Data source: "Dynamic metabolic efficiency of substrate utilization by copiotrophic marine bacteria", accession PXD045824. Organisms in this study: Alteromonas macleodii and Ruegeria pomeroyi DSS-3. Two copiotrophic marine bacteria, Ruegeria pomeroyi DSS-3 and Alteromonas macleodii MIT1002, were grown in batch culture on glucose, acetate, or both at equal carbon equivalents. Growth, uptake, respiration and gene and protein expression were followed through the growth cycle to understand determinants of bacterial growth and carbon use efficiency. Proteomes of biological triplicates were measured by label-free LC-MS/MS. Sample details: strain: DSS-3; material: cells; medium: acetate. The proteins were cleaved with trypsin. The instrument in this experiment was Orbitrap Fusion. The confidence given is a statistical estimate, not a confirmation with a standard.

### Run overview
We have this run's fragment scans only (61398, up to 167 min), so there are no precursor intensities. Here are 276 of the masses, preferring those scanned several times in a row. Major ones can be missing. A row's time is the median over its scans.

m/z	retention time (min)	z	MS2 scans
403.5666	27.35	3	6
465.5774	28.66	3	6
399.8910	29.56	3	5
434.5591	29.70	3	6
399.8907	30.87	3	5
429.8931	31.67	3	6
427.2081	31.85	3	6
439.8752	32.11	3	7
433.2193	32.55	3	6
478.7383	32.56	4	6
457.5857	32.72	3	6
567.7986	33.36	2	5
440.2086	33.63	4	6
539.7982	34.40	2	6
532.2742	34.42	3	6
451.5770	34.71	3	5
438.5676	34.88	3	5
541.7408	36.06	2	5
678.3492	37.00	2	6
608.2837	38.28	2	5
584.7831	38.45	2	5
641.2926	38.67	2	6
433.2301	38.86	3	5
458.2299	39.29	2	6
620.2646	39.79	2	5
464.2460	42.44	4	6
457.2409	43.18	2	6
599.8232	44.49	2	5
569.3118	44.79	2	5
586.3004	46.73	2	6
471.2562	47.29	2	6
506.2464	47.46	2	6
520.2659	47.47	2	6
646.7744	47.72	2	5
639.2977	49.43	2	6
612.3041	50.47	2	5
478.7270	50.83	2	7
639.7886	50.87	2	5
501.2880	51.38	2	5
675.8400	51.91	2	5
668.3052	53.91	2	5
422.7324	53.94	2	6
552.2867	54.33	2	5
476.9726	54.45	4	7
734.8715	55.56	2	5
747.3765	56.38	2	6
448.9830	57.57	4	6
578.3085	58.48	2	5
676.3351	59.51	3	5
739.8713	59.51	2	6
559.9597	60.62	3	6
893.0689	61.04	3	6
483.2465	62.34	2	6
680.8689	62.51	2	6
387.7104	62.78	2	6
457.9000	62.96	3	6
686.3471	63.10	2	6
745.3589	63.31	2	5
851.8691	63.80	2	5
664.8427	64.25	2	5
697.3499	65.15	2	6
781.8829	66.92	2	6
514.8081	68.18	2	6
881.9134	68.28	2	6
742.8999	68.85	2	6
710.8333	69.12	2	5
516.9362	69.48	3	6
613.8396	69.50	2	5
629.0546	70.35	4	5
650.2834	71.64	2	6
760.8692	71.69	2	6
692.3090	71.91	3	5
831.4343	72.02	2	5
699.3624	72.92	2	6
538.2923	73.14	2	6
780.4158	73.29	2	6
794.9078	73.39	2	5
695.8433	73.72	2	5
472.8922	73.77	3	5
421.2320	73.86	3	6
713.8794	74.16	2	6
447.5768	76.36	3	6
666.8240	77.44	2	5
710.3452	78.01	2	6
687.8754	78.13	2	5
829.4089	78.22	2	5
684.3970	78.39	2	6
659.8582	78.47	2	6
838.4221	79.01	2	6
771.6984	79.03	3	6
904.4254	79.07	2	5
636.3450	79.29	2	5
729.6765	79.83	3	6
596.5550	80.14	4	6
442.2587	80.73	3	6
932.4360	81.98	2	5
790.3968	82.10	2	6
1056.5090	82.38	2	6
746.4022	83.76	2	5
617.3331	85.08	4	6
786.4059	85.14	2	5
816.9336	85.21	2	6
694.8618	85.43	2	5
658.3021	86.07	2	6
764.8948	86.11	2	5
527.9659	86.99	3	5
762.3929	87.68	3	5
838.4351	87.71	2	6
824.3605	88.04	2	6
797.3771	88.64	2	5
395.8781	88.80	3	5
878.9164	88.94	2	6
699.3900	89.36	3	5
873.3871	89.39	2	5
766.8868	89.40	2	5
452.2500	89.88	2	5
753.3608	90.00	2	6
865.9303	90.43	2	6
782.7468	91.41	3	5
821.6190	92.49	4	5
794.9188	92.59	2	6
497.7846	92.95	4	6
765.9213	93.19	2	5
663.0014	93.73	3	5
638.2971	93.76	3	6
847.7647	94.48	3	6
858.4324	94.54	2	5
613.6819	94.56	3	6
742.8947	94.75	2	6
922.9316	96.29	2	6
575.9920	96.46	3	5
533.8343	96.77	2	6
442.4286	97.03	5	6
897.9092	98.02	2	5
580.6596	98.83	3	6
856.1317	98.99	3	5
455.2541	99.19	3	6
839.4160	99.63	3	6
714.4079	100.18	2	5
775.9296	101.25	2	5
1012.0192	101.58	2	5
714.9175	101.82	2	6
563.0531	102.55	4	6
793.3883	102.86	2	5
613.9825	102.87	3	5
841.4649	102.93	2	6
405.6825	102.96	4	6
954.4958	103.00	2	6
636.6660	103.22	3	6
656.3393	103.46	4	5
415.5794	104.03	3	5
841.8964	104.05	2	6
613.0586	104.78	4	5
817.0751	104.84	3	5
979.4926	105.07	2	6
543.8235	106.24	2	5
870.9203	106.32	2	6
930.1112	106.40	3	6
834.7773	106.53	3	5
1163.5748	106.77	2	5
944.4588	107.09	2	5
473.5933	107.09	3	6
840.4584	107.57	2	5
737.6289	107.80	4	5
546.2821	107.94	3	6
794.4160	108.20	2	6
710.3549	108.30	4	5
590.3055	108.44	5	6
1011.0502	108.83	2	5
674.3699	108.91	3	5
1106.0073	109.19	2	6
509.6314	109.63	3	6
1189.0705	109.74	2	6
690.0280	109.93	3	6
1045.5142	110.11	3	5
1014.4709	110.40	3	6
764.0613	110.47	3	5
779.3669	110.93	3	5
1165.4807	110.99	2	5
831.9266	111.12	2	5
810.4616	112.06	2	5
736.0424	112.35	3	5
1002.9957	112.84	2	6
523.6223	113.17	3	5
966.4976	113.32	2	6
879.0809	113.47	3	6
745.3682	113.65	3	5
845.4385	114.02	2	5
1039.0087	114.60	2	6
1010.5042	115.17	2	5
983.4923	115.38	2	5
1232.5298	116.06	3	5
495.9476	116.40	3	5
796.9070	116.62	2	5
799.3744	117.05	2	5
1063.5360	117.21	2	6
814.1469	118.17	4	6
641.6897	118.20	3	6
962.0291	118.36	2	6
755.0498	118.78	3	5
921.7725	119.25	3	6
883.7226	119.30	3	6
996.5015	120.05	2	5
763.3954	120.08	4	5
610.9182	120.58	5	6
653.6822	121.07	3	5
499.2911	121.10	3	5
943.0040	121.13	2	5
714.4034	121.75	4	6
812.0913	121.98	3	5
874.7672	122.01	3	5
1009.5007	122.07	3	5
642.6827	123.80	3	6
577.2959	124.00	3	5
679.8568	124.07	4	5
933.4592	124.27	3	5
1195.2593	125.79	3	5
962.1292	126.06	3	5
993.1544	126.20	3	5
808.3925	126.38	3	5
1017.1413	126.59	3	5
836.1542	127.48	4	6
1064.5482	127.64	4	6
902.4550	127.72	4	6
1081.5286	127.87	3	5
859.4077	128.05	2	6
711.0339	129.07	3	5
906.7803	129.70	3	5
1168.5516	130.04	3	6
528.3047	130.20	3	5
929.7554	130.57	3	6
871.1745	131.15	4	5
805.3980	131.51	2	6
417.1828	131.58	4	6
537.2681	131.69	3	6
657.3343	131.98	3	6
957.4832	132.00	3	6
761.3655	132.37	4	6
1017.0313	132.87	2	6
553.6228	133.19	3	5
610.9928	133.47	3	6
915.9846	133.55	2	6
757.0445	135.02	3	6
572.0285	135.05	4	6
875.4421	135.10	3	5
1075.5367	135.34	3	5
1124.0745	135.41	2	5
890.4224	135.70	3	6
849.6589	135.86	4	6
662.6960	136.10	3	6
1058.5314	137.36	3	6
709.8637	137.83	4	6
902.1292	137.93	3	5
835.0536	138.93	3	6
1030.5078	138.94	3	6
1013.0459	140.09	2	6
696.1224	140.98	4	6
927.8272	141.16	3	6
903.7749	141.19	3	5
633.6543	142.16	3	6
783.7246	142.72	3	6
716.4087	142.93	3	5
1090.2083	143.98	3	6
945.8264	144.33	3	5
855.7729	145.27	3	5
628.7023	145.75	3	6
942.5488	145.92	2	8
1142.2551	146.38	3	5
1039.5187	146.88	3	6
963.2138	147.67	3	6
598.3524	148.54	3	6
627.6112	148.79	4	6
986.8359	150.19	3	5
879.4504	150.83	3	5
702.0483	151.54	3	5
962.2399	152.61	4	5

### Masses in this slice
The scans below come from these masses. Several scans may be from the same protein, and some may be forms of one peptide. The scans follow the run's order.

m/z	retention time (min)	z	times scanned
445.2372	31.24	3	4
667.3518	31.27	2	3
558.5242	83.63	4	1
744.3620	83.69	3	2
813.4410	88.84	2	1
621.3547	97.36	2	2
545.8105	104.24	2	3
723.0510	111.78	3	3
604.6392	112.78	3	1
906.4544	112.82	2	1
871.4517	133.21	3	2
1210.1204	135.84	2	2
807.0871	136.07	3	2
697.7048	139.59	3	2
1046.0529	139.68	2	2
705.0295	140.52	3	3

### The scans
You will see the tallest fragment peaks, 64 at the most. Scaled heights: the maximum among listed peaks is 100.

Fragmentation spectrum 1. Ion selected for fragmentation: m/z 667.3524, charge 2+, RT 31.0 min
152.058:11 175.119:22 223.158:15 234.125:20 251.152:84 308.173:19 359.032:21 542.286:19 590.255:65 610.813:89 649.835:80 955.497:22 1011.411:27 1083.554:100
Peak identities: y1 = 175.119, y8 = 955.497, y10 = 1083.554, y10++ = 542.286, y11++ = 610.813, b2 = 251.152, b3 = 308.173, a2 = 223.158
ID: LHGATHQVVTDR (strong, 90%)

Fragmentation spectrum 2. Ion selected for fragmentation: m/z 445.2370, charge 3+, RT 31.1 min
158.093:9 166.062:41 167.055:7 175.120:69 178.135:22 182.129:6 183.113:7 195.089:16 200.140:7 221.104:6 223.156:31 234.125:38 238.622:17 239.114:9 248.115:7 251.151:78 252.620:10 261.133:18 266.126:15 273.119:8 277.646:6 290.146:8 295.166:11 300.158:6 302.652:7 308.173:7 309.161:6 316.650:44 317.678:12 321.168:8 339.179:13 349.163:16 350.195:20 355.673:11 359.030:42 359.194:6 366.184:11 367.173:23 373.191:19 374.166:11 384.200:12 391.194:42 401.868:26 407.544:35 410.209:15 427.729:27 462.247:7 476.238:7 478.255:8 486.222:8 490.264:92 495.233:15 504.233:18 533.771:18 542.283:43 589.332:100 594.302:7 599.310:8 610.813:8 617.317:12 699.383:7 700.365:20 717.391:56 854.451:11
Same neutral mass as scan 1, in a different charge state and at about the same time. Recurring here: scan 1's b2, b3, y1, y10++ and y11++.
Peak identities: y1 = 175.120, y2 = 290.146, y3 = 391.194, y4 = 490.264, y5 = 589.332, y6 = 717.391, y7 = 854.451, y7++ = 427.729, y8++ = 478.255, y10++ = 542.283, y11++ = 610.813, y11+++ = 407.544, b2 = 251.151, b3 = 308.173, b6 = 617.317, b6++ = 309.161, b7++ = 373.191, y1-NH3 = 158.093, y2-NH3 = 273.119, y3-NH3 = 374.166, y6-H2O = 699.383, y6-NH3 = 700.365, y6-H2O++ = 350.195, y10-NH3++ = 533.771, b5-H2O = 462.247, b6-H2O = 599.310, b6-H2O++ = 300.158, a2 = 223.156, internal HG = 195.089, internal TH-H2O = 221.104, internal TH = 239.114, internal HQ = 266.126, internal THQ-H2O = 349.163, internal THQ = 367.173
ID: LHGATHQVVTDR (very strong, 99%)

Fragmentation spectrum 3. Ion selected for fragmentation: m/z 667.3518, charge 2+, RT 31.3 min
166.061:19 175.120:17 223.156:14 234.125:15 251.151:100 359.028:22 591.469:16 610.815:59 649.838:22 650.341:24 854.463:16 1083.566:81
The same neutral mass as scan 2, at another charge and at about the same time. Shared peaks include scan 2's b2, y1, y7 and y11++.
Peak identities: y1 = 175.120, y7 = 854.463, y10 = 1083.566, y11++ = 610.815, b2 = 251.151, a2 = 223.156
ID: LHGATHQVVTDR (strong, 90%)

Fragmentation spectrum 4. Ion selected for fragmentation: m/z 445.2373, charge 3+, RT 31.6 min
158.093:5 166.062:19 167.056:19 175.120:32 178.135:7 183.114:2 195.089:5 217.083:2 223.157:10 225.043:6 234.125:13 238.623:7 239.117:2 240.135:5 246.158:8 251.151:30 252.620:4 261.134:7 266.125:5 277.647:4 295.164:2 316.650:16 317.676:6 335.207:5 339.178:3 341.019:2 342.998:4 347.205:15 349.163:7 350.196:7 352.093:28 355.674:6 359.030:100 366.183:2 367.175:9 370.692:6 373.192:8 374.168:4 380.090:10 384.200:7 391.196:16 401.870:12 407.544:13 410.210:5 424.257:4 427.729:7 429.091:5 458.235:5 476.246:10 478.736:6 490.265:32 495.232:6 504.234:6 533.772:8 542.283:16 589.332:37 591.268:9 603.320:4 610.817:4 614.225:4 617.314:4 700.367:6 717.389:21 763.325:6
The same neutral mass as scan 1, in a different charge state. Shared peaks include that scan's b2, y1, y10++ and y11++.
Peak identities: y1 = 175.120, y3 = 391.196, y4 = 490.265, y5 = 589.332, y6 = 717.389, y7++ = 427.729, y10++ = 542.283, y11++ = 610.817, y11+++ = 407.544, b2 = 251.151, b6 = 617.314, b7++ = 373.192, y1-NH3 = 158.093, y3-NH3 = 374.168, y6-NH3 = 700.367, y6-H2O++ = 350.196, y10-NH3++ = 533.772, a2 = 223.157, internal HGA = 266.125, internal THQ-H2O = 349.163, internal THQ = 367.175
ID: LHGATHQVVTDR (very strong, 99%)

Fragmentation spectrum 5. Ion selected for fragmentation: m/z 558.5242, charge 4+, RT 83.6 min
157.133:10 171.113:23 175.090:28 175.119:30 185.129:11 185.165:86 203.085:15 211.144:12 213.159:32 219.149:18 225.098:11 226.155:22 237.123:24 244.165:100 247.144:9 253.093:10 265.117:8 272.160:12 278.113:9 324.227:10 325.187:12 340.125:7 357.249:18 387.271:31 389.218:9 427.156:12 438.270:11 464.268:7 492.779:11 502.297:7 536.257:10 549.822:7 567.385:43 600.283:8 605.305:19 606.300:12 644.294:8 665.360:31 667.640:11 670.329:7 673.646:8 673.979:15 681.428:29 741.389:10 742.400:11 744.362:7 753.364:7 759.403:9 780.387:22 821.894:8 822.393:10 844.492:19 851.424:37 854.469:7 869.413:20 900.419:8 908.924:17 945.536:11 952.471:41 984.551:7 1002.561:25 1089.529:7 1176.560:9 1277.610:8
Peak identities: y1 = 175.119, y3 = 387.271, y4 = 502.297, y5 = 665.360, y6 = 780.387, y7 = 851.424, y8 = 952.471, y9 = 1089.529, y10 = 1176.560, y11 = 1277.610, y13++ = 753.364, y14++ = 821.894, y16++ = 908.924, y18+++ = 673.646, b2 = 213.159, y13-H2O++ = 744.362, y16-NH3++ = 900.419, a2 = 185.165, internal SHD = 340.125, internal SSHD = 427.156, y18+++ M+1 = 673.979, y14++ M+1 = 822.393
ID: VLAMSSHDLTSHTADYDIVR (very strong, 99%)
Likely co-fragmented peptide: LGTYNPLLPK/2 at m/z 558.33, with b2 = 171.113, y2 = 244.165, b3 = 272.160, y3 = 357.249, y5 = 567.385, y6 = 681.428, b7 = 759.403, y7 = 844.492, y8 = 945.536, y9 = 1002.561

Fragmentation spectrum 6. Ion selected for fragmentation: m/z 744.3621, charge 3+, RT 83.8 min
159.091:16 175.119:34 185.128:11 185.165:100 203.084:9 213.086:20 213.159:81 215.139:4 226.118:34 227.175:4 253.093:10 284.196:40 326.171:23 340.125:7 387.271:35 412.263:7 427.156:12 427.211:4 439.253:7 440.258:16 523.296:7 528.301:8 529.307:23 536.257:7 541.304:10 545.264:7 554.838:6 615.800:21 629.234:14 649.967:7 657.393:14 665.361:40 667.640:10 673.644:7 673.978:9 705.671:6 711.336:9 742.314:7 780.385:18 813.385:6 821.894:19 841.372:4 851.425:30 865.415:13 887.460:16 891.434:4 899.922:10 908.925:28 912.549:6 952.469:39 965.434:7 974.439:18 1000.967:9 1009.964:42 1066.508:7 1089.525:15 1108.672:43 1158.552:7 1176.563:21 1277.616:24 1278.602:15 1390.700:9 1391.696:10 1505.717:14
Same neutral mass as scan 5, in a different charge state and at about the same time. Shared peaks include that scan's y7, y8, y9, y10, y11, y14++, y16++ and y18+++.
Peak identities: y1 = 175.119, y3 = 387.271, y5 = 665.361, y6 = 780.385, y7 = 851.425, y8 = 952.469, y9 = 1089.525, y9++ = 545.264, y10 = 1176.563, y11 = 1277.616, y12 = 1390.700, y13 = 1505.717, y14++ = 821.894, y15++ = 865.415, y16++ = 908.925, y17++ = 974.439, y17+++ = 649.967, y18++ = 1009.964, y18+++ = 673.644, y19++ = 1066.508, y19+++ = 711.336, b2 = 213.159, b3 = 284.196, y9-H2O++ = 536.257, y10-H2O = 1158.552, y14-NH3++ = 813.385, y16-H2O++ = 899.922, y17-H2O++ = 965.434, y18-H2O++ = 1000.967, a2 = 185.165, internal LA = 185.128, internal AM = 203.084, internal LT = 215.139, internal HD = 253.093, internal SHD = 340.125, internal SSHD = 427.156, y18+++ M+1 = 673.978, y12 M+1 = 1391.696
ID: VLAMSSHDLTSHTADYDIVR (very strong, 99%)

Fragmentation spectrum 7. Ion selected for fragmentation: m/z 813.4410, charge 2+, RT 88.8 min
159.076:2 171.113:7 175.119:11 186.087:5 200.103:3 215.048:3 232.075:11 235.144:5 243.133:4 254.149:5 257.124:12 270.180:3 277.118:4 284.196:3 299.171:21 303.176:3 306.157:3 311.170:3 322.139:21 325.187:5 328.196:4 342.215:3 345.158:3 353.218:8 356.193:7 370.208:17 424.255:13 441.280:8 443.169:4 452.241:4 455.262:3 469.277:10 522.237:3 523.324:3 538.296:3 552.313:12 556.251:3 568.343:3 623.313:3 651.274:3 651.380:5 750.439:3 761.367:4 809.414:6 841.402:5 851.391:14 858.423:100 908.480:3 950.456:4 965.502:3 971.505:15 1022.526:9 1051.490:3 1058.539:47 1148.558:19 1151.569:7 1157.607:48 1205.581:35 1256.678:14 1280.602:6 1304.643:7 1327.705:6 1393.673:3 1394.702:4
Peak identities: y1 = 175.119, y3 = 303.176, y8 = 761.367, y9 = 858.423, y10 = 971.505, y11 = 1058.539, y12 = 1157.607, y13 = 1256.678, y14 = 1327.705, b2 = 171.113, b3 = 299.171, b4 = 370.208, b5 = 469.277, b6 = 568.343, y9-NH3 = 841.402, a4 = 342.215, a5 = 441.280, internal GQ = 186.087, internal QA = 200.103, internal C[+57.0215]A = 232.075, internal GQA = 257.124, internal AVV = 270.180, internal LPGG = 325.187, internal C[+57.0215]AI = 345.158, internal GQAV = 356.193, internal PGGC[+57.0215]A = 443.169, internal PGGC[+57.0215]AI = 556.251
ID: LGQAVVSLPGGC[+57.0215]AIGAR (very strong, 99%)

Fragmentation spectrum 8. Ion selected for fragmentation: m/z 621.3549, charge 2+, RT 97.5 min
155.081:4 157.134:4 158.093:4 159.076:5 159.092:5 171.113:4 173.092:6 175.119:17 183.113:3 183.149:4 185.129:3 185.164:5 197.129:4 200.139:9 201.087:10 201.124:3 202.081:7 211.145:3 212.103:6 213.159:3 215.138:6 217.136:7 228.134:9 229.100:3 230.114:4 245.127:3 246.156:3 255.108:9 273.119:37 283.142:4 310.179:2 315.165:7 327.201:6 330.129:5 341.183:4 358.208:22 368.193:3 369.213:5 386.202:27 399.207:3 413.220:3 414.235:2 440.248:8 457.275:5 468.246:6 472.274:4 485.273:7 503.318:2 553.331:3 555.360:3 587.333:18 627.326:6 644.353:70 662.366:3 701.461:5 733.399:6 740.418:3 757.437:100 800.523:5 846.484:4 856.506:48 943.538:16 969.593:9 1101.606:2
Peak identities: y1 = 175.119, y2 = 246.156, y5 = 587.333, y6 = 644.353, y7 = 757.437, y8 = 856.506, y9 = 969.593, b2 = 159.076, b3 = 273.119, b4 = 386.202, b5 = 485.273, y1-NH3 = 158.093, y6-NH3 = 627.326, y7-NH3 = 740.418, b3-H2O = 255.108, b4-H2O = 368.193, b5-NH3 = 468.246, a3 = 245.127, a4 = 358.208, a5 = 457.275, internal GP = 155.081, internal LA-CO = 157.134, internal LG = 171.113, internal LA = 185.129, internal LV-CO = 185.164, internal NL-CO = 200.139, internal SN = 202.081, internal LV = 213.159, internal NL = 228.134, internal PM = 229.100, internal SNL = 315.165, internal NLV = 327.201, internal LGPM = 399.207, internal PMLA = 413.220, internal SNLV = 414.235
ID: ASNLVLGPMLAR (very strong, 99%)

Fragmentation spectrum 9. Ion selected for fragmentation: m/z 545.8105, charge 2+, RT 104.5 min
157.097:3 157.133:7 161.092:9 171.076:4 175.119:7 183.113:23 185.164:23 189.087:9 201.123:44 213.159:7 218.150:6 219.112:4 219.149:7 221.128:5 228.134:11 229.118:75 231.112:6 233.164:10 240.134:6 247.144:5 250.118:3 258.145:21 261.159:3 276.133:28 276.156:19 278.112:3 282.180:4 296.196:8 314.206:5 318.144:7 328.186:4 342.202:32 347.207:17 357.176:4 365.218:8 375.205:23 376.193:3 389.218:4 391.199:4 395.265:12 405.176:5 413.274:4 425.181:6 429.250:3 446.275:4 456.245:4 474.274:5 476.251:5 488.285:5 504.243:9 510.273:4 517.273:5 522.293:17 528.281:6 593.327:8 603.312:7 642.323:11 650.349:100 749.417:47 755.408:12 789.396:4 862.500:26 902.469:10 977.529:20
Peak identities: y2 = 276.156, y4 = 522.293, y5 = 593.327, y6 = 650.349, y7 = 749.417, y8 = 862.500, y9 = 977.529, b2 = 229.118, b3 = 342.202, y2-H2O = 258.145, a2 = 201.123, a3 = 314.206, internal VG = 157.097, internal LV-CO = 185.164, internal LV = 213.159, internal AF = 219.112, internal FV-CO = 219.149, internal VGA = 228.134, internal FV = 247.144, internal GAF = 276.133, internal DLV = 328.186
ID: LDLVGAFVEK (very strong, 99%)
Likely co-fragmented peptide: STFLNYFAK/2 at m/z 545.78, with b2 = 189.087, y2 = 218.150, y3 = 365.218, y4 = 528.281, y5 = 642.323, y6 = 755.408, y7 = 902.469

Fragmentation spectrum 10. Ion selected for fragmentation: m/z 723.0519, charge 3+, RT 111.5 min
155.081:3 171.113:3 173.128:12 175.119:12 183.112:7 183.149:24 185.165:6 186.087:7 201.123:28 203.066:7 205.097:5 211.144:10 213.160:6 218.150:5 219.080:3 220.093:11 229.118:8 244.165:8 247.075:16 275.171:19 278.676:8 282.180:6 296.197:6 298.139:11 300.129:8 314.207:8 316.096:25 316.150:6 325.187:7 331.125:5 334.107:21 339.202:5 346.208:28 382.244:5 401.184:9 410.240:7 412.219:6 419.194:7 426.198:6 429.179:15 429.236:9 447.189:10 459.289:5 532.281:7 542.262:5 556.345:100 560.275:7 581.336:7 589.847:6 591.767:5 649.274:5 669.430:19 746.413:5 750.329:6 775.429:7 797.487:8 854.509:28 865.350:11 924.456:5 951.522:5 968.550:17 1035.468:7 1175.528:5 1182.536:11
Peak identities: y2 = 218.150, y3 = 275.171, y4 = 346.208, y5 = 459.289, y6 = 556.345, y6++ = 278.676, y7 = 669.430, y8 = 797.487, y9 = 854.509, y10 = 968.550, y12++ = 589.847, b2 = 247.075, b3 = 334.107, b4 = 447.189, b5 = 560.275, y2-NH3 = 201.123, y10-NH3 = 951.522, y12-NH3++ = 581.336, b3-H2O = 316.096, b4-H2O = 429.179, b5-H2O = 542.262, a2 = 219.080, a4 = 419.194, a5 = 532.281, internal GP = 155.081, internal PL-CO = 183.149, internal LV-CO = 185.165, internal GQ = 186.087, internal DS = 203.066, internal PL = 211.144, internal LV = 213.160, internal PIA = 282.180, internal SIL-H2O = 296.197, internal DSI-H2O = 298.139, internal NGQ = 300.129, internal SIL = 314.207, internal DSI = 316.150, internal PLN = 325.187, internal TGN[+0.9840]G = 331.125, internal QIP = 339.202, internal PIAGA = 410.240, internal DSIL = 429.236
ID: MDSILVTGN[+0.9840]GPLNGQIPIAGAK (strong, 90%)

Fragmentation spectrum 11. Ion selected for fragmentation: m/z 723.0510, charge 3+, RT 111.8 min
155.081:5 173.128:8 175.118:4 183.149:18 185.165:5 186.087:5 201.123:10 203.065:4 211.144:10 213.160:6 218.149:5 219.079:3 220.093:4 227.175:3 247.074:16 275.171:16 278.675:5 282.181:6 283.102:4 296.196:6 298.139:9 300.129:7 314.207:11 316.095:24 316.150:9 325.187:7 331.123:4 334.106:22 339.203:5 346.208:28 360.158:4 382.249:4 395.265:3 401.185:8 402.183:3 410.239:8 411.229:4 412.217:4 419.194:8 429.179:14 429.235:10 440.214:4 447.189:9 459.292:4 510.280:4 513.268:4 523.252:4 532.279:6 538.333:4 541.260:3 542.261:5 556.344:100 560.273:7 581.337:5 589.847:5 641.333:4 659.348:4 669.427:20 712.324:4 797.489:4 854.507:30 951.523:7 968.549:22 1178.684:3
The same precursor as scan 10 and at about the same time. Recurring here: that scan's y5, y6, y6++, y7, y8, y9, y10 and y12++.
Peak identities: y2 = 218.149, y3 = 275.171, y4 = 346.208, y5 = 459.292, y6 = 556.344, y6++ = 278.675, y7 = 669.427, y8 = 797.489, y9 = 854.507, y10 = 968.549, y12 = 1178.684, y12++ = 589.847, b2 = 247.074, b3 = 334.106, b4 = 447.189, b5 = 560.273, y2-NH3 = 201.123, y10-NH3 = 951.523, y12-NH3++ = 581.337, b3-H2O = 316.095, b4-H2O = 429.179, b5-H2O = 542.261, b6-H2O = 641.333, a2 = 219.079, a4 = 419.194, a5 = 532.279, internal GP = 155.081, internal PL-CO = 183.149, internal LV-CO = 185.165, internal GQ = 186.087, internal DS = 203.065, internal PL = 211.144, internal LV = 213.160, internal IL = 227.175, internal PIA = 282.181, internal SIL-H2O = 296.196, internal DSI-H2O = 298.139, internal NGQ = 300.129, internal SIL = 314.207, internal DSI = 316.150, internal PLN = 325.187, internal TGN[+0.9840]G = 331.123, internal QIP = 339.203, internal IPIA = 395.265, internal PIAGA = 410.239, internal DSIL = 429.235
ID: MDSILVTGN[+0.9840]GPLNGQIPIAGAK (strong, 95%)

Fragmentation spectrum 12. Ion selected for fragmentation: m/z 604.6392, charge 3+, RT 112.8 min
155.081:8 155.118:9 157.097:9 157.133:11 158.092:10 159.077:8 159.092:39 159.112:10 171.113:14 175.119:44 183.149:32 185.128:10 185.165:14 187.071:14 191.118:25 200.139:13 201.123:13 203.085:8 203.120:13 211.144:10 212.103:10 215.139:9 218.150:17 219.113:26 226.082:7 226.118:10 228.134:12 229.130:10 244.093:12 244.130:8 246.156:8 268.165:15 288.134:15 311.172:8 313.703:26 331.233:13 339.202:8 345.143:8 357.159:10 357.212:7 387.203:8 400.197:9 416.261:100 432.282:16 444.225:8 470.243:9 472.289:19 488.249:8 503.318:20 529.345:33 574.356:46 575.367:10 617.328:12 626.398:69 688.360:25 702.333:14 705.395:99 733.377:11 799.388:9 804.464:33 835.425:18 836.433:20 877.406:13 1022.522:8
Peak identities: y2 = 218.150, y3 = 331.233, y4 = 432.282, y5 = 503.318, y6 = 574.356, y7 = 705.395, y8 = 804.464, b2 = 219.113, b9 = 877.406, y2-H2O = 200.139, y2-NH3 = 201.123, b3-H2O = 288.134, b4-H2O = 387.203, b5-H2O = 444.225, a2 = 191.118, internal SVG-H2O = 226.118, internal VGA = 228.134, internal SVG = 244.130, internal TEN = 345.143, internal AATL = 357.212
ID: FASVGATENMVMAATLAK (very strong, 99%)

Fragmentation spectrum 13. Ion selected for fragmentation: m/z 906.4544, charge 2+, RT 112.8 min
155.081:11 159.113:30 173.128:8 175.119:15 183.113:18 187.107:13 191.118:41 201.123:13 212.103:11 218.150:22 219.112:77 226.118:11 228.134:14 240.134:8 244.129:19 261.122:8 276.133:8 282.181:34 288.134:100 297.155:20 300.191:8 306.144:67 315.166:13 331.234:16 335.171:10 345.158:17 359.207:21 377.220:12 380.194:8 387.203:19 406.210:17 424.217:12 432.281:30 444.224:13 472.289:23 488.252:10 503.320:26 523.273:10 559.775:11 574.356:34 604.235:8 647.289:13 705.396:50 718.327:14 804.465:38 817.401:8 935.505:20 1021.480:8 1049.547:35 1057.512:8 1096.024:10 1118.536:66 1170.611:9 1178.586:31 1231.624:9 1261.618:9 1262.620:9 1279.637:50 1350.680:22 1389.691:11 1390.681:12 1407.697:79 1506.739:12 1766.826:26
Same neutral mass as scan 12, in a different charge state and at about the same time. Shared peaks include that scan's b2, y2, y3, y4, y5, y6, y7 and y8.
Peak identities: y2 = 218.150, y3 = 331.234, y4 = 432.281, y5 = 503.320, y6 = 574.356, y7 = 705.396, y8 = 804.465, y9 = 935.505, y10 = 1049.547, y11 = 1178.586, y12 = 1279.637, y13 = 1350.680, y14 = 1407.697, b2 = 219.112, b3 = 306.144, y2-NH3 = 201.123, y12-H2O = 1261.618, y12-NH3 = 1262.620, y14-H2O = 1389.691, y14-NH3 = 1390.681, b3-H2O = 288.134, b4-H2O = 387.203, b5-H2O = 444.224, a2 = 191.118, internal SV-CO = 159.113, internal SV = 187.107, internal SVG-H2O = 226.118, internal VGA = 228.134, internal SVG = 244.129, internal ASVG = 315.166, internal NMV = 345.158
ID: FASVGATENMVMAATLAK (very strong, 99%)

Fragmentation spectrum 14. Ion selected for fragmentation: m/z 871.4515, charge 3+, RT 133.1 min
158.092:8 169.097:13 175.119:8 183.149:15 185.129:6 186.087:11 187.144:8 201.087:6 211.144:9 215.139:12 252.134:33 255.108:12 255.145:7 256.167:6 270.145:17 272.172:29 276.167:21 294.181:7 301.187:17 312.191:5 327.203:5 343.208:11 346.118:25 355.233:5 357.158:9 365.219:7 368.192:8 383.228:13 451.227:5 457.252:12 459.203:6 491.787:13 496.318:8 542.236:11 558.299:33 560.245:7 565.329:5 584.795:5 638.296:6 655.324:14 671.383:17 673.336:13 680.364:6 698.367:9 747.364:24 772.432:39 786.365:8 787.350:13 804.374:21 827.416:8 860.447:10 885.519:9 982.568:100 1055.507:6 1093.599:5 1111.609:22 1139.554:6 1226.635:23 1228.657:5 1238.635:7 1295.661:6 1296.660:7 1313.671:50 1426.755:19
Peak identities: y1 = 175.119, y2 = 272.172, y3 = 343.208, y4 = 457.252, y5 = 558.299, y6 = 671.383, y7 = 772.432, y8 = 885.519, y9 = 982.568, y9++ = 491.787, y10 = 1111.609, y11 = 1226.635, y12 = 1313.671, y13 = 1426.755, b2 = 186.087, b3 = 346.118, b4 = 459.203, b5 = 560.245, b6 = 673.336, b7 = 804.374, y2-NH3 = 255.145, y10-H2O = 1093.599, y12-H2O = 1295.661, b5-H2O = 542.236, b6-H2O = 655.324, b7-H2O = 786.365, b7-NH3 = 787.350, b10-H2O = 1055.507, a2 = 158.092, internal PA = 169.097, internal PL-CO = 183.149, internal LT-CO = 187.144, internal PL = 211.144, internal LT = 215.139, internal PAT-H2O = 252.134, internal PAT = 270.145, internal PLT-H2O = 294.181, internal PLT = 312.191, internal PATL = 383.228, y12-H2O M+1 = 1296.660
ID: NAC[+57.0215]LTLMPATLLSDEPLTLTNAPR (very strong, 99%)

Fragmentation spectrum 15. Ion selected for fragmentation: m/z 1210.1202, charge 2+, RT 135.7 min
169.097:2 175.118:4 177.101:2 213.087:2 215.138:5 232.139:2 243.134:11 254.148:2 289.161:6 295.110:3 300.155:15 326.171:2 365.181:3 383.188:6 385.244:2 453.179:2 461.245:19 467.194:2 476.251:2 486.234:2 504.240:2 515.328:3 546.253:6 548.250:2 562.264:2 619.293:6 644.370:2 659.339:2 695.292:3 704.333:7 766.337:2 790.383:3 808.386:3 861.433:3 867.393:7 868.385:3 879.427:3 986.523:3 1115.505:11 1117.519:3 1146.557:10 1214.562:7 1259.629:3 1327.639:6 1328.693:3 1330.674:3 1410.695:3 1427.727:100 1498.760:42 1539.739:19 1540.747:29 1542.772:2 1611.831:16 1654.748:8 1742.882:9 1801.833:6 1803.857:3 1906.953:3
Peak identities: y1 = 175.118, y2 = 232.139, y3 = 289.161, y5 = 515.328, y6 = 644.370, y10 = 986.523, y11 = 1146.557, y12 = 1259.629, y13 = 1330.674, y14 = 1427.727, y15 = 1498.760, y16 = 1611.831, y17 = 1742.882, b2 = 243.134, b7 = 808.386, y14-NH3 = 1410.695, b6-H2O = 659.339, b7-H2O = 790.383, a2 = 215.138, internal AP = 169.097, internal YM = 295.110, internal GTYM = 453.179
ID: IELGTYMLAPAIC[+57.0215]GGEVELLGGR (very strong, 99%)
Likely co-fragmented peptide: IEGIGFFDPDIVTFYGADGTGAR/2 at m/z 1209.59, with b3 = 300.155, y5 = 461.245, y8 = 704.333, y9 = 867.393, b8 = 879.427, y11 = 1115.505, y15 = 1539.739, y17 = 1801.833

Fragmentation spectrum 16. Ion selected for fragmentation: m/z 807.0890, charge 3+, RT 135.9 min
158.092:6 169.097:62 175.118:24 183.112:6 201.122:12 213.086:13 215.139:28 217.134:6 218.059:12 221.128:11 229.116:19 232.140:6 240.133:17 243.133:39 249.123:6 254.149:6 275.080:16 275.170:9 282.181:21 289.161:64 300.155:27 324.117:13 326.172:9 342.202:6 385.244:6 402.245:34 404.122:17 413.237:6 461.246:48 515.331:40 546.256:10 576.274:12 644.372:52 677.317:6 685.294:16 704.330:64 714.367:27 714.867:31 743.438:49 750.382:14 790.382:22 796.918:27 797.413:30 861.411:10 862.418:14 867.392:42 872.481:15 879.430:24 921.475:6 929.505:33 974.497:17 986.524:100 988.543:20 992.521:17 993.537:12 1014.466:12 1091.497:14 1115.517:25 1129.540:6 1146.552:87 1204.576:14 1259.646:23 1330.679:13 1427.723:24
Same neutral mass as scan 15, at another charge and at about the same time. The peaks in common include scan 15's y3, y5, y6, y10, y11, y12, y13 and y14.
Peak identities: y1 = 175.118, y2 = 232.140, y3 = 289.161, y4 = 402.245, y5 = 515.331, y6 = 644.372, y7 = 743.438, y8 = 872.481, y9 = 929.505, y10 = 986.524, y11 = 1146.552, y12 = 1259.646, y13 = 1330.679, y14 = 1427.723, y14++ = 714.367, b2 = 243.133, b4 = 413.237, b8 = 921.475, b9 = 992.521, y1-NH3 = 158.092, y11-NH3 = 1129.540, y16-H2O++ = 797.413, b7-H2O = 790.382, b9-H2O = 974.497, a2 = 215.139, a4 = 385.244, internal AP = 169.097, internal EV-CO = 201.122, internal C[+57.0215]G = 218.059, internal EV = 229.116, internal APA = 240.133, internal C[+57.0215]GG = 275.080, internal LAP = 282.181, internal ELG = 300.155, internal VEL = 342.202, internal C[+57.0215]GGE = 404.122, y14++ M+1 = 714.867
ID: IELGTYMLAPAIC[+57.0215]GGEVELLGGR (strong, 90%)

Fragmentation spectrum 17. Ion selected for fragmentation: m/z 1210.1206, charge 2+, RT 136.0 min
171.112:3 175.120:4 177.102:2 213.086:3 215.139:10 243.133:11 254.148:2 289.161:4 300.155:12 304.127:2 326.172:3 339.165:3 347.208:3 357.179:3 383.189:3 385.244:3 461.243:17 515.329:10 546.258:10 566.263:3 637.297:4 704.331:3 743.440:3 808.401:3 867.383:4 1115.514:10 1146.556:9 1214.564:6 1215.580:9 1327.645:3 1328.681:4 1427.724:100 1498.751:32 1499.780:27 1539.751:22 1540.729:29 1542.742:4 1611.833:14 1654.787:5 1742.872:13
The same precursor as scan 15 and at about the same time. Recurring here: that scan's y1, y3, y5, y11, y14, y15, y16 and y17.
Peak identities: y1 = 175.120, y3 = 289.161, y5 = 515.329, y7 = 743.440, y11 = 1146.556, y14 = 1427.724, y15 = 1498.751, y16 = 1611.833, y17 = 1742.872, b2 = 243.133, b7 = 808.401, a2 = 215.139, internal LG = 171.112
ID: IELGTYMLAPAIC[+57.0215]GGEVELLGGR (strong, 90%)
Likely co-fragmented peptide: IEGIGFFDPDIVTFYGADGTGAR/2 at m/z 1209.59, with b3 = 300.155, y5 = 461.243, y8 = 704.331, y11 = 1115.514

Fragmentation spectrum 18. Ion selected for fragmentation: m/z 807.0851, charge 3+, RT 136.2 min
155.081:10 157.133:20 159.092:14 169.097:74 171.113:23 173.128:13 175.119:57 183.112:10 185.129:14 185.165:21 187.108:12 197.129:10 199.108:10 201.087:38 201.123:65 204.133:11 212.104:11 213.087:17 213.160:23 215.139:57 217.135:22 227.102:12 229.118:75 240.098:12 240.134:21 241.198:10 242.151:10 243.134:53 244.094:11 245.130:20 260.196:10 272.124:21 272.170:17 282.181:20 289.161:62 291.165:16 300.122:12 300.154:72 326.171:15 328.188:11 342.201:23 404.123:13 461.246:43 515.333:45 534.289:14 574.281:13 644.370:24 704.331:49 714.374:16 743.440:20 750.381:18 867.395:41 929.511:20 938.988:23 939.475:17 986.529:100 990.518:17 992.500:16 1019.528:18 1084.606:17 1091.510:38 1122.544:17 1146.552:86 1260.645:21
The same neutral mass as scan 17, at another charge and at about the same time. Recurring here: scan 17's b2, y1, y3, y5, y7 and y11.
Peak identities: y1 = 175.119, y3 = 289.161, y5 = 515.333, y6 = 644.370, y7 = 743.440, y9 = 929.511, y10 = 986.529, y11 = 1146.552, y14++ = 714.374, b2 = 243.134, b9 = 992.500, a2 = 215.139, internal APA = 240.134, internal GGE = 244.094, internal LAP = 282.181, internal ELG = 300.154, internal VEL = 342.201, internal C[+57.0215]GGE = 404.123
ID: IELGTYMLAPAIC[+57.0215]GGEVELLGGR (strong, 90%)

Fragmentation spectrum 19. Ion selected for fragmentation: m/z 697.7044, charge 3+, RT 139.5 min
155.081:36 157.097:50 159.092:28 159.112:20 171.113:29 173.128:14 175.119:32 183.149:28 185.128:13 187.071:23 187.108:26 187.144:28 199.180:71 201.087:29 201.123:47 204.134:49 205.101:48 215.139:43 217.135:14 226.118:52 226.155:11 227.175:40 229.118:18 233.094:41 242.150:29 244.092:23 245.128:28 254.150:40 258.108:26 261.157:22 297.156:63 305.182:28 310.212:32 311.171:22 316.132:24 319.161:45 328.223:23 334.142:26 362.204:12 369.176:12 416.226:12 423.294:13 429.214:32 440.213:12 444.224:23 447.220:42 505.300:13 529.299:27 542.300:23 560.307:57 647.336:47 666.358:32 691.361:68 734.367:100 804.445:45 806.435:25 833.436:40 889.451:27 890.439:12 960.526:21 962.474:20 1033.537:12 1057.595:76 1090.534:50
Peak identities: y2 = 204.134, y3 = 319.161, y6 = 647.336, y7 = 734.367, y8 = 833.436, y9 = 962.474, y11 = 1090.534, b2 = 233.094, b3 = 334.142, b4 = 447.220, b5 = 560.307, y2-NH3 = 187.108, b3-H2O = 316.132, b4-H2O = 429.214, b5-H2O = 542.300, a2 = 205.101, internal LGA = 242.150, internal GAE = 258.108
ID: TMTLLLQSLGAEVSSLQDGK (very strong, 99%)
Likely co-fragmented peptide: IITLFPQAFPGVLGESLTGK/3 at m/z 696.73, with b2 = 227.175, y3 = 305.182, b3 = 328.223, y5 = 505.300, y7 = 691.361, y8 = 804.445

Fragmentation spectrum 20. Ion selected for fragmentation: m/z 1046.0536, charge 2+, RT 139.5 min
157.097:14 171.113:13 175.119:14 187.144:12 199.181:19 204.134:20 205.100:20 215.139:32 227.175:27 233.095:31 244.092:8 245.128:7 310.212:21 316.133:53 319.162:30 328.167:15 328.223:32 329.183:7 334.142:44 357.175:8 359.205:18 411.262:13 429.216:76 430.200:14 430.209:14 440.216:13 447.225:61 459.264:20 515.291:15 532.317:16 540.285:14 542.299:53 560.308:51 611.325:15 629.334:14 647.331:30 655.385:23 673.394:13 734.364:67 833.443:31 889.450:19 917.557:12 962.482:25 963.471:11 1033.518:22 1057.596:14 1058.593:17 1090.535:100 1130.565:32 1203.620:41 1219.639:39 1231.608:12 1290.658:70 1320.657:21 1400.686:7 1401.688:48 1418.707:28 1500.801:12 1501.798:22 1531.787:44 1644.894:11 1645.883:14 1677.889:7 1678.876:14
The same neutral mass as scan 19, at another charge and at about the same time. Shared peaks include that scan's b5, y2, y3, y6, y7, y8, y9 and y11.
Peak identities: y2 = 204.134, y3 = 319.162, y6 = 647.331, y7 = 734.364, y8 = 833.443, y9 = 962.482, y10 = 1033.518, y11 = 1090.535, y12 = 1203.620, y13 = 1290.658, y14 = 1418.707, b2 = 233.095, b3 = 334.142, b4 = 447.225, b5 = 560.308, b6 = 673.394, b10 = 1058.593, b15 = 1531.787, b16 = 1644.894, y4-NH3 = 430.200, y6-H2O = 629.334, y14-H2O = 1400.686, y14-NH3 = 1401.688, b3-H2O = 316.133, b4-H2O = 429.216, b5-H2O = 542.299, b6-H2O = 655.385, a2 = 205.100, a5 = 532.317, internal LG = 171.113, internal TL-CO = 187.144, internal LL-CO = 199.181, internal TL = 215.139, internal LL = 227.175, internal QD = 244.092, internal TLL-H2O = 310.212, internal TLL = 328.223, internal LQS = 329.183, internal LQD = 357.175, internal MTLL = 459.264, b16 M+1 = 1645.883
ID: TMTLLLQSLGAEVSSLQDGK (very strong, 99%)

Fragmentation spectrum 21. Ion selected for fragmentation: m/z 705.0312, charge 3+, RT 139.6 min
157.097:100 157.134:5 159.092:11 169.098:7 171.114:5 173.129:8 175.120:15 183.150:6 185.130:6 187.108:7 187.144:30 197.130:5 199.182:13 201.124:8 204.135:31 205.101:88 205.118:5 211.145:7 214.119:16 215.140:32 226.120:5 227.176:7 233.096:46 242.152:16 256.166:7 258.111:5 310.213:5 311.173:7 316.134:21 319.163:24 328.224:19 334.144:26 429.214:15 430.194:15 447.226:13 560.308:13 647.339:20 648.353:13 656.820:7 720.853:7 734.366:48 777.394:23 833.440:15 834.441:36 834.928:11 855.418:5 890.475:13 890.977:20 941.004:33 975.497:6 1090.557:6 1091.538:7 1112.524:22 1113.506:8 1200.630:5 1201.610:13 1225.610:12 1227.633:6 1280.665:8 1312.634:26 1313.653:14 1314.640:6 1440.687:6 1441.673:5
Relative to scan 20, the neutral mass is about 21.98 Da heavier. The peaks in common include scan 20's b3, b4, b5, y2, y3, y6, y7 and y8. Moved by the same mass: that scan's y11 to 1112.524, y12 to 1225.610, y13 to 1312.634, y14 to 1440.687.
Peak identities: y2 = 204.135, y3 = 319.163, y6 = 647.339, y7 = 734.366, y8 = 833.440, y11 = 1112.524, y12 = 1225.610, y13 = 1312.634, y13++ = 656.820, y14 = 1440.687, y14++ = 720.853, y15++ = 777.394, y17++ = 890.475, y18++ = 941.004, b2 = 233.096, b3 = 334.144, b4 = 447.226, b5 = 560.308, b12 = 1280.665, y2-NH3 = 187.108, y4-NH3 = 430.194, b3-H2O = 316.134, b4-H2O = 429.214, a2 = 205.101, internal LG = 171.114, internal SL-CO = 173.129, internal TL-CO = 187.144, internal TL-H2O = 197.130, internal LL-CO = 199.182, internal SL = 201.124, internal TL = 215.140, internal LL = 227.176, internal LQ = 242.152, internal TLL-H2O = 310.213, internal TLL = 328.224, y17++ M+1 = 890.977
ID: TMTLLLQSLGAEVSSLQDGK with a sodium ion in place of a proton (+21.982 Da); the site is not settled (strong, 90%)

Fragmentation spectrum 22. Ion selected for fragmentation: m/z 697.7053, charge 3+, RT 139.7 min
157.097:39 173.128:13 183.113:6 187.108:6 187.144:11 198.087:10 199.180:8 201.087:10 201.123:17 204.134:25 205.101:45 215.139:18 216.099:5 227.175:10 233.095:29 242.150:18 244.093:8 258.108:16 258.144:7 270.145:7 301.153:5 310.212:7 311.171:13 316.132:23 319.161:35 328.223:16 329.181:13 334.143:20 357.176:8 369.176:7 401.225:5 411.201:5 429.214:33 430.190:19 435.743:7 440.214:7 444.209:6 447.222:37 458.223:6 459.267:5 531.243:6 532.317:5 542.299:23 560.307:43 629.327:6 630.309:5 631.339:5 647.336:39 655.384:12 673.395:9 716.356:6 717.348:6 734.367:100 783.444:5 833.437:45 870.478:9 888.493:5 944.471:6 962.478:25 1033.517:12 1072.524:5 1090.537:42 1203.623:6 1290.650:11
Same neutral mass as scan 20, at another charge and at about the same time. The peaks in common include that scan's y6, y7, y8, y9, y10, y11, y12 and y13.
Peak identities: y2 = 204.134, y3 = 319.161, y6 = 647.336, y7 = 734.367, y8 = 833.437, y9 = 962.478, y10 = 1033.517, y11 = 1090.537, y12 = 1203.623, y13 = 1290.650, b2 = 233.095, b3 = 334.143, b5 = 560.307, b6 = 673.395, b8 = 888.493, y2-NH3 = 187.108, y3-H2O = 301.153, y4-NH3 = 430.190, y6-H2O = 629.327, y6-NH3 = 630.309, y7-H2O = 716.356, y7-NH3 = 717.348, y9-H2O = 944.471, y11-H2O = 1072.524, b3-H2O = 316.132, b4-H2O = 429.214, b5-H2O = 542.299, b6-H2O = 655.384, b7-H2O = 783.444, b8-H2O = 870.478, a2 = 205.101, a5 = 532.317, internal SL-CO = 173.128, internal SL-H2O = 183.113, internal TL-CO = 187.144, internal QS-H2O = 198.087, internal LL-CO = 199.180, internal AE = 201.087, internal SL = 201.123, internal TL = 215.139, internal QS = 216.099, internal LL = 227.175, internal LQ = 242.150, internal QD = 244.093, internal GAE = 258.108, internal SLG = 258.144, internal TLL-H2O = 310.212, internal LQS-H2O = 311.171, internal TLL = 328.223, internal LQS = 329.181, internal LQD = 357.176, internal SLQD = 444.209, internal MTLL = 459.267
ID: TMTLLLQSLGAEVSSLQDGK (very strong, 99%)

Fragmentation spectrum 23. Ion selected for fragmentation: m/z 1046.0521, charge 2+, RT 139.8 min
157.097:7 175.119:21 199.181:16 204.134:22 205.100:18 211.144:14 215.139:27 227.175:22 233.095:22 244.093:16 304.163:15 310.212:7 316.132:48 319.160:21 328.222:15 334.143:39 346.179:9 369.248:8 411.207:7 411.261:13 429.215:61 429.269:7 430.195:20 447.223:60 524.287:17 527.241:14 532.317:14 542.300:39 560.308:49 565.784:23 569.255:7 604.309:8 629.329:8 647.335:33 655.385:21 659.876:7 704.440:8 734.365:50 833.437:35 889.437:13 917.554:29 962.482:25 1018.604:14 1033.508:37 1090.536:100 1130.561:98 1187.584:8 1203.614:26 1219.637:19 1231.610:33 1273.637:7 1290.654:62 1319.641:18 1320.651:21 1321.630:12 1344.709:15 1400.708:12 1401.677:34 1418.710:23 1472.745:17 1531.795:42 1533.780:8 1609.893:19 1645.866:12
The same neutral mass as scan 19, at another charge and at about the same time. The peaks in common include that scan's b5, y2, y3, y6, y7, y8, y9 and y11.
Peak identities: y2 = 204.134, y3 = 319.160, y6 = 647.335, y7 = 734.365, y8 = 833.437, y9 = 962.482, y10 = 1033.508, y11 = 1090.536, y12 = 1203.614, y13 = 1290.654, y14 = 1418.710, b2 = 233.095, b3 = 334.143, b4 = 447.223, b5 = 560.308, b15 = 1531.795, y4-NH3 = 430.195, y6-H2O = 629.329, y13-NH3 = 1273.637, y14-H2O = 1400.708, y14-NH3 = 1401.677, b3-H2O = 316.132, b4-H2O = 429.215, b5-H2O = 542.300, b6-H2O = 655.385, a2 = 205.100, a5 = 532.317, internal LL-CO = 199.181, internal TL = 215.139, internal LL = 227.175, internal QD = 244.093, internal TLL-H2O = 310.212, internal TLL = 328.222, internal MTL = 346.179
ID: TMTLLLQSLGAEVSSLQDGK (very strong, 98%)

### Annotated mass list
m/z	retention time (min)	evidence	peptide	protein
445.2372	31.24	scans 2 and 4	LHGATHQVVTDR	murA
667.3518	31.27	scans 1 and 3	LHGATHQVVTDR	murA
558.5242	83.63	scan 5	VLAMSSHDLTSHTADYDIVR	murA
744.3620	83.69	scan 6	VLAMSSHDLTSHTADYDIVR	murA
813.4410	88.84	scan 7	LGQAVVSLPGGC[+57.0215]AIGAR	murA
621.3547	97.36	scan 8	ASNLVLGPMLAR	murA
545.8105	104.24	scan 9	LDLVGAFVEK	murA
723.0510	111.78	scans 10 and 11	MDSILVTGN[+0.9840]GPLNGQIPIAGAK	murA
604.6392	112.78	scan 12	FASVGATENMVMAATLAK	murA
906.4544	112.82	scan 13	FASVGATENMVMAATLAK	murA
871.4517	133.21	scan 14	NAC[+57.0215]LTLMPATLLSDEPLTLTNAPR	murA
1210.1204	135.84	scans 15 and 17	IELGTYMLAPAIC[+57.0215]GGEVELLGGR	murA
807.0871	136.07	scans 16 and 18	IELGTYMLAPAIC[+57.0215]GGEVELLGGR	murA
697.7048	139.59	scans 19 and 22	TMTLLLQSLGAEVSSLQDGK	murA
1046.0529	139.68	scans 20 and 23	TMTLLLQSLGAEVSSLQDGK	murA
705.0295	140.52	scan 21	TMTLLLQSLGAEVSSLQDGK and a sodium ion in place of a proton (+21.982 Da), position not fixed by the fragments	murA

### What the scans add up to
- Scans 1, 2, 3, 4, 5, 6, 7, 8, 9, 10, 11, 12, 13, 14, 15, 16, 17, 18, 19, 20, 21, 22 and 23: 10 peptides of UDP-N-acetylglucosamine 1-carboxyvinyltransferase (murA, Q5LL90). These scans cover residues 1-46, 52-91, 95-123, 163-180 and 224-268 of its 421 residues.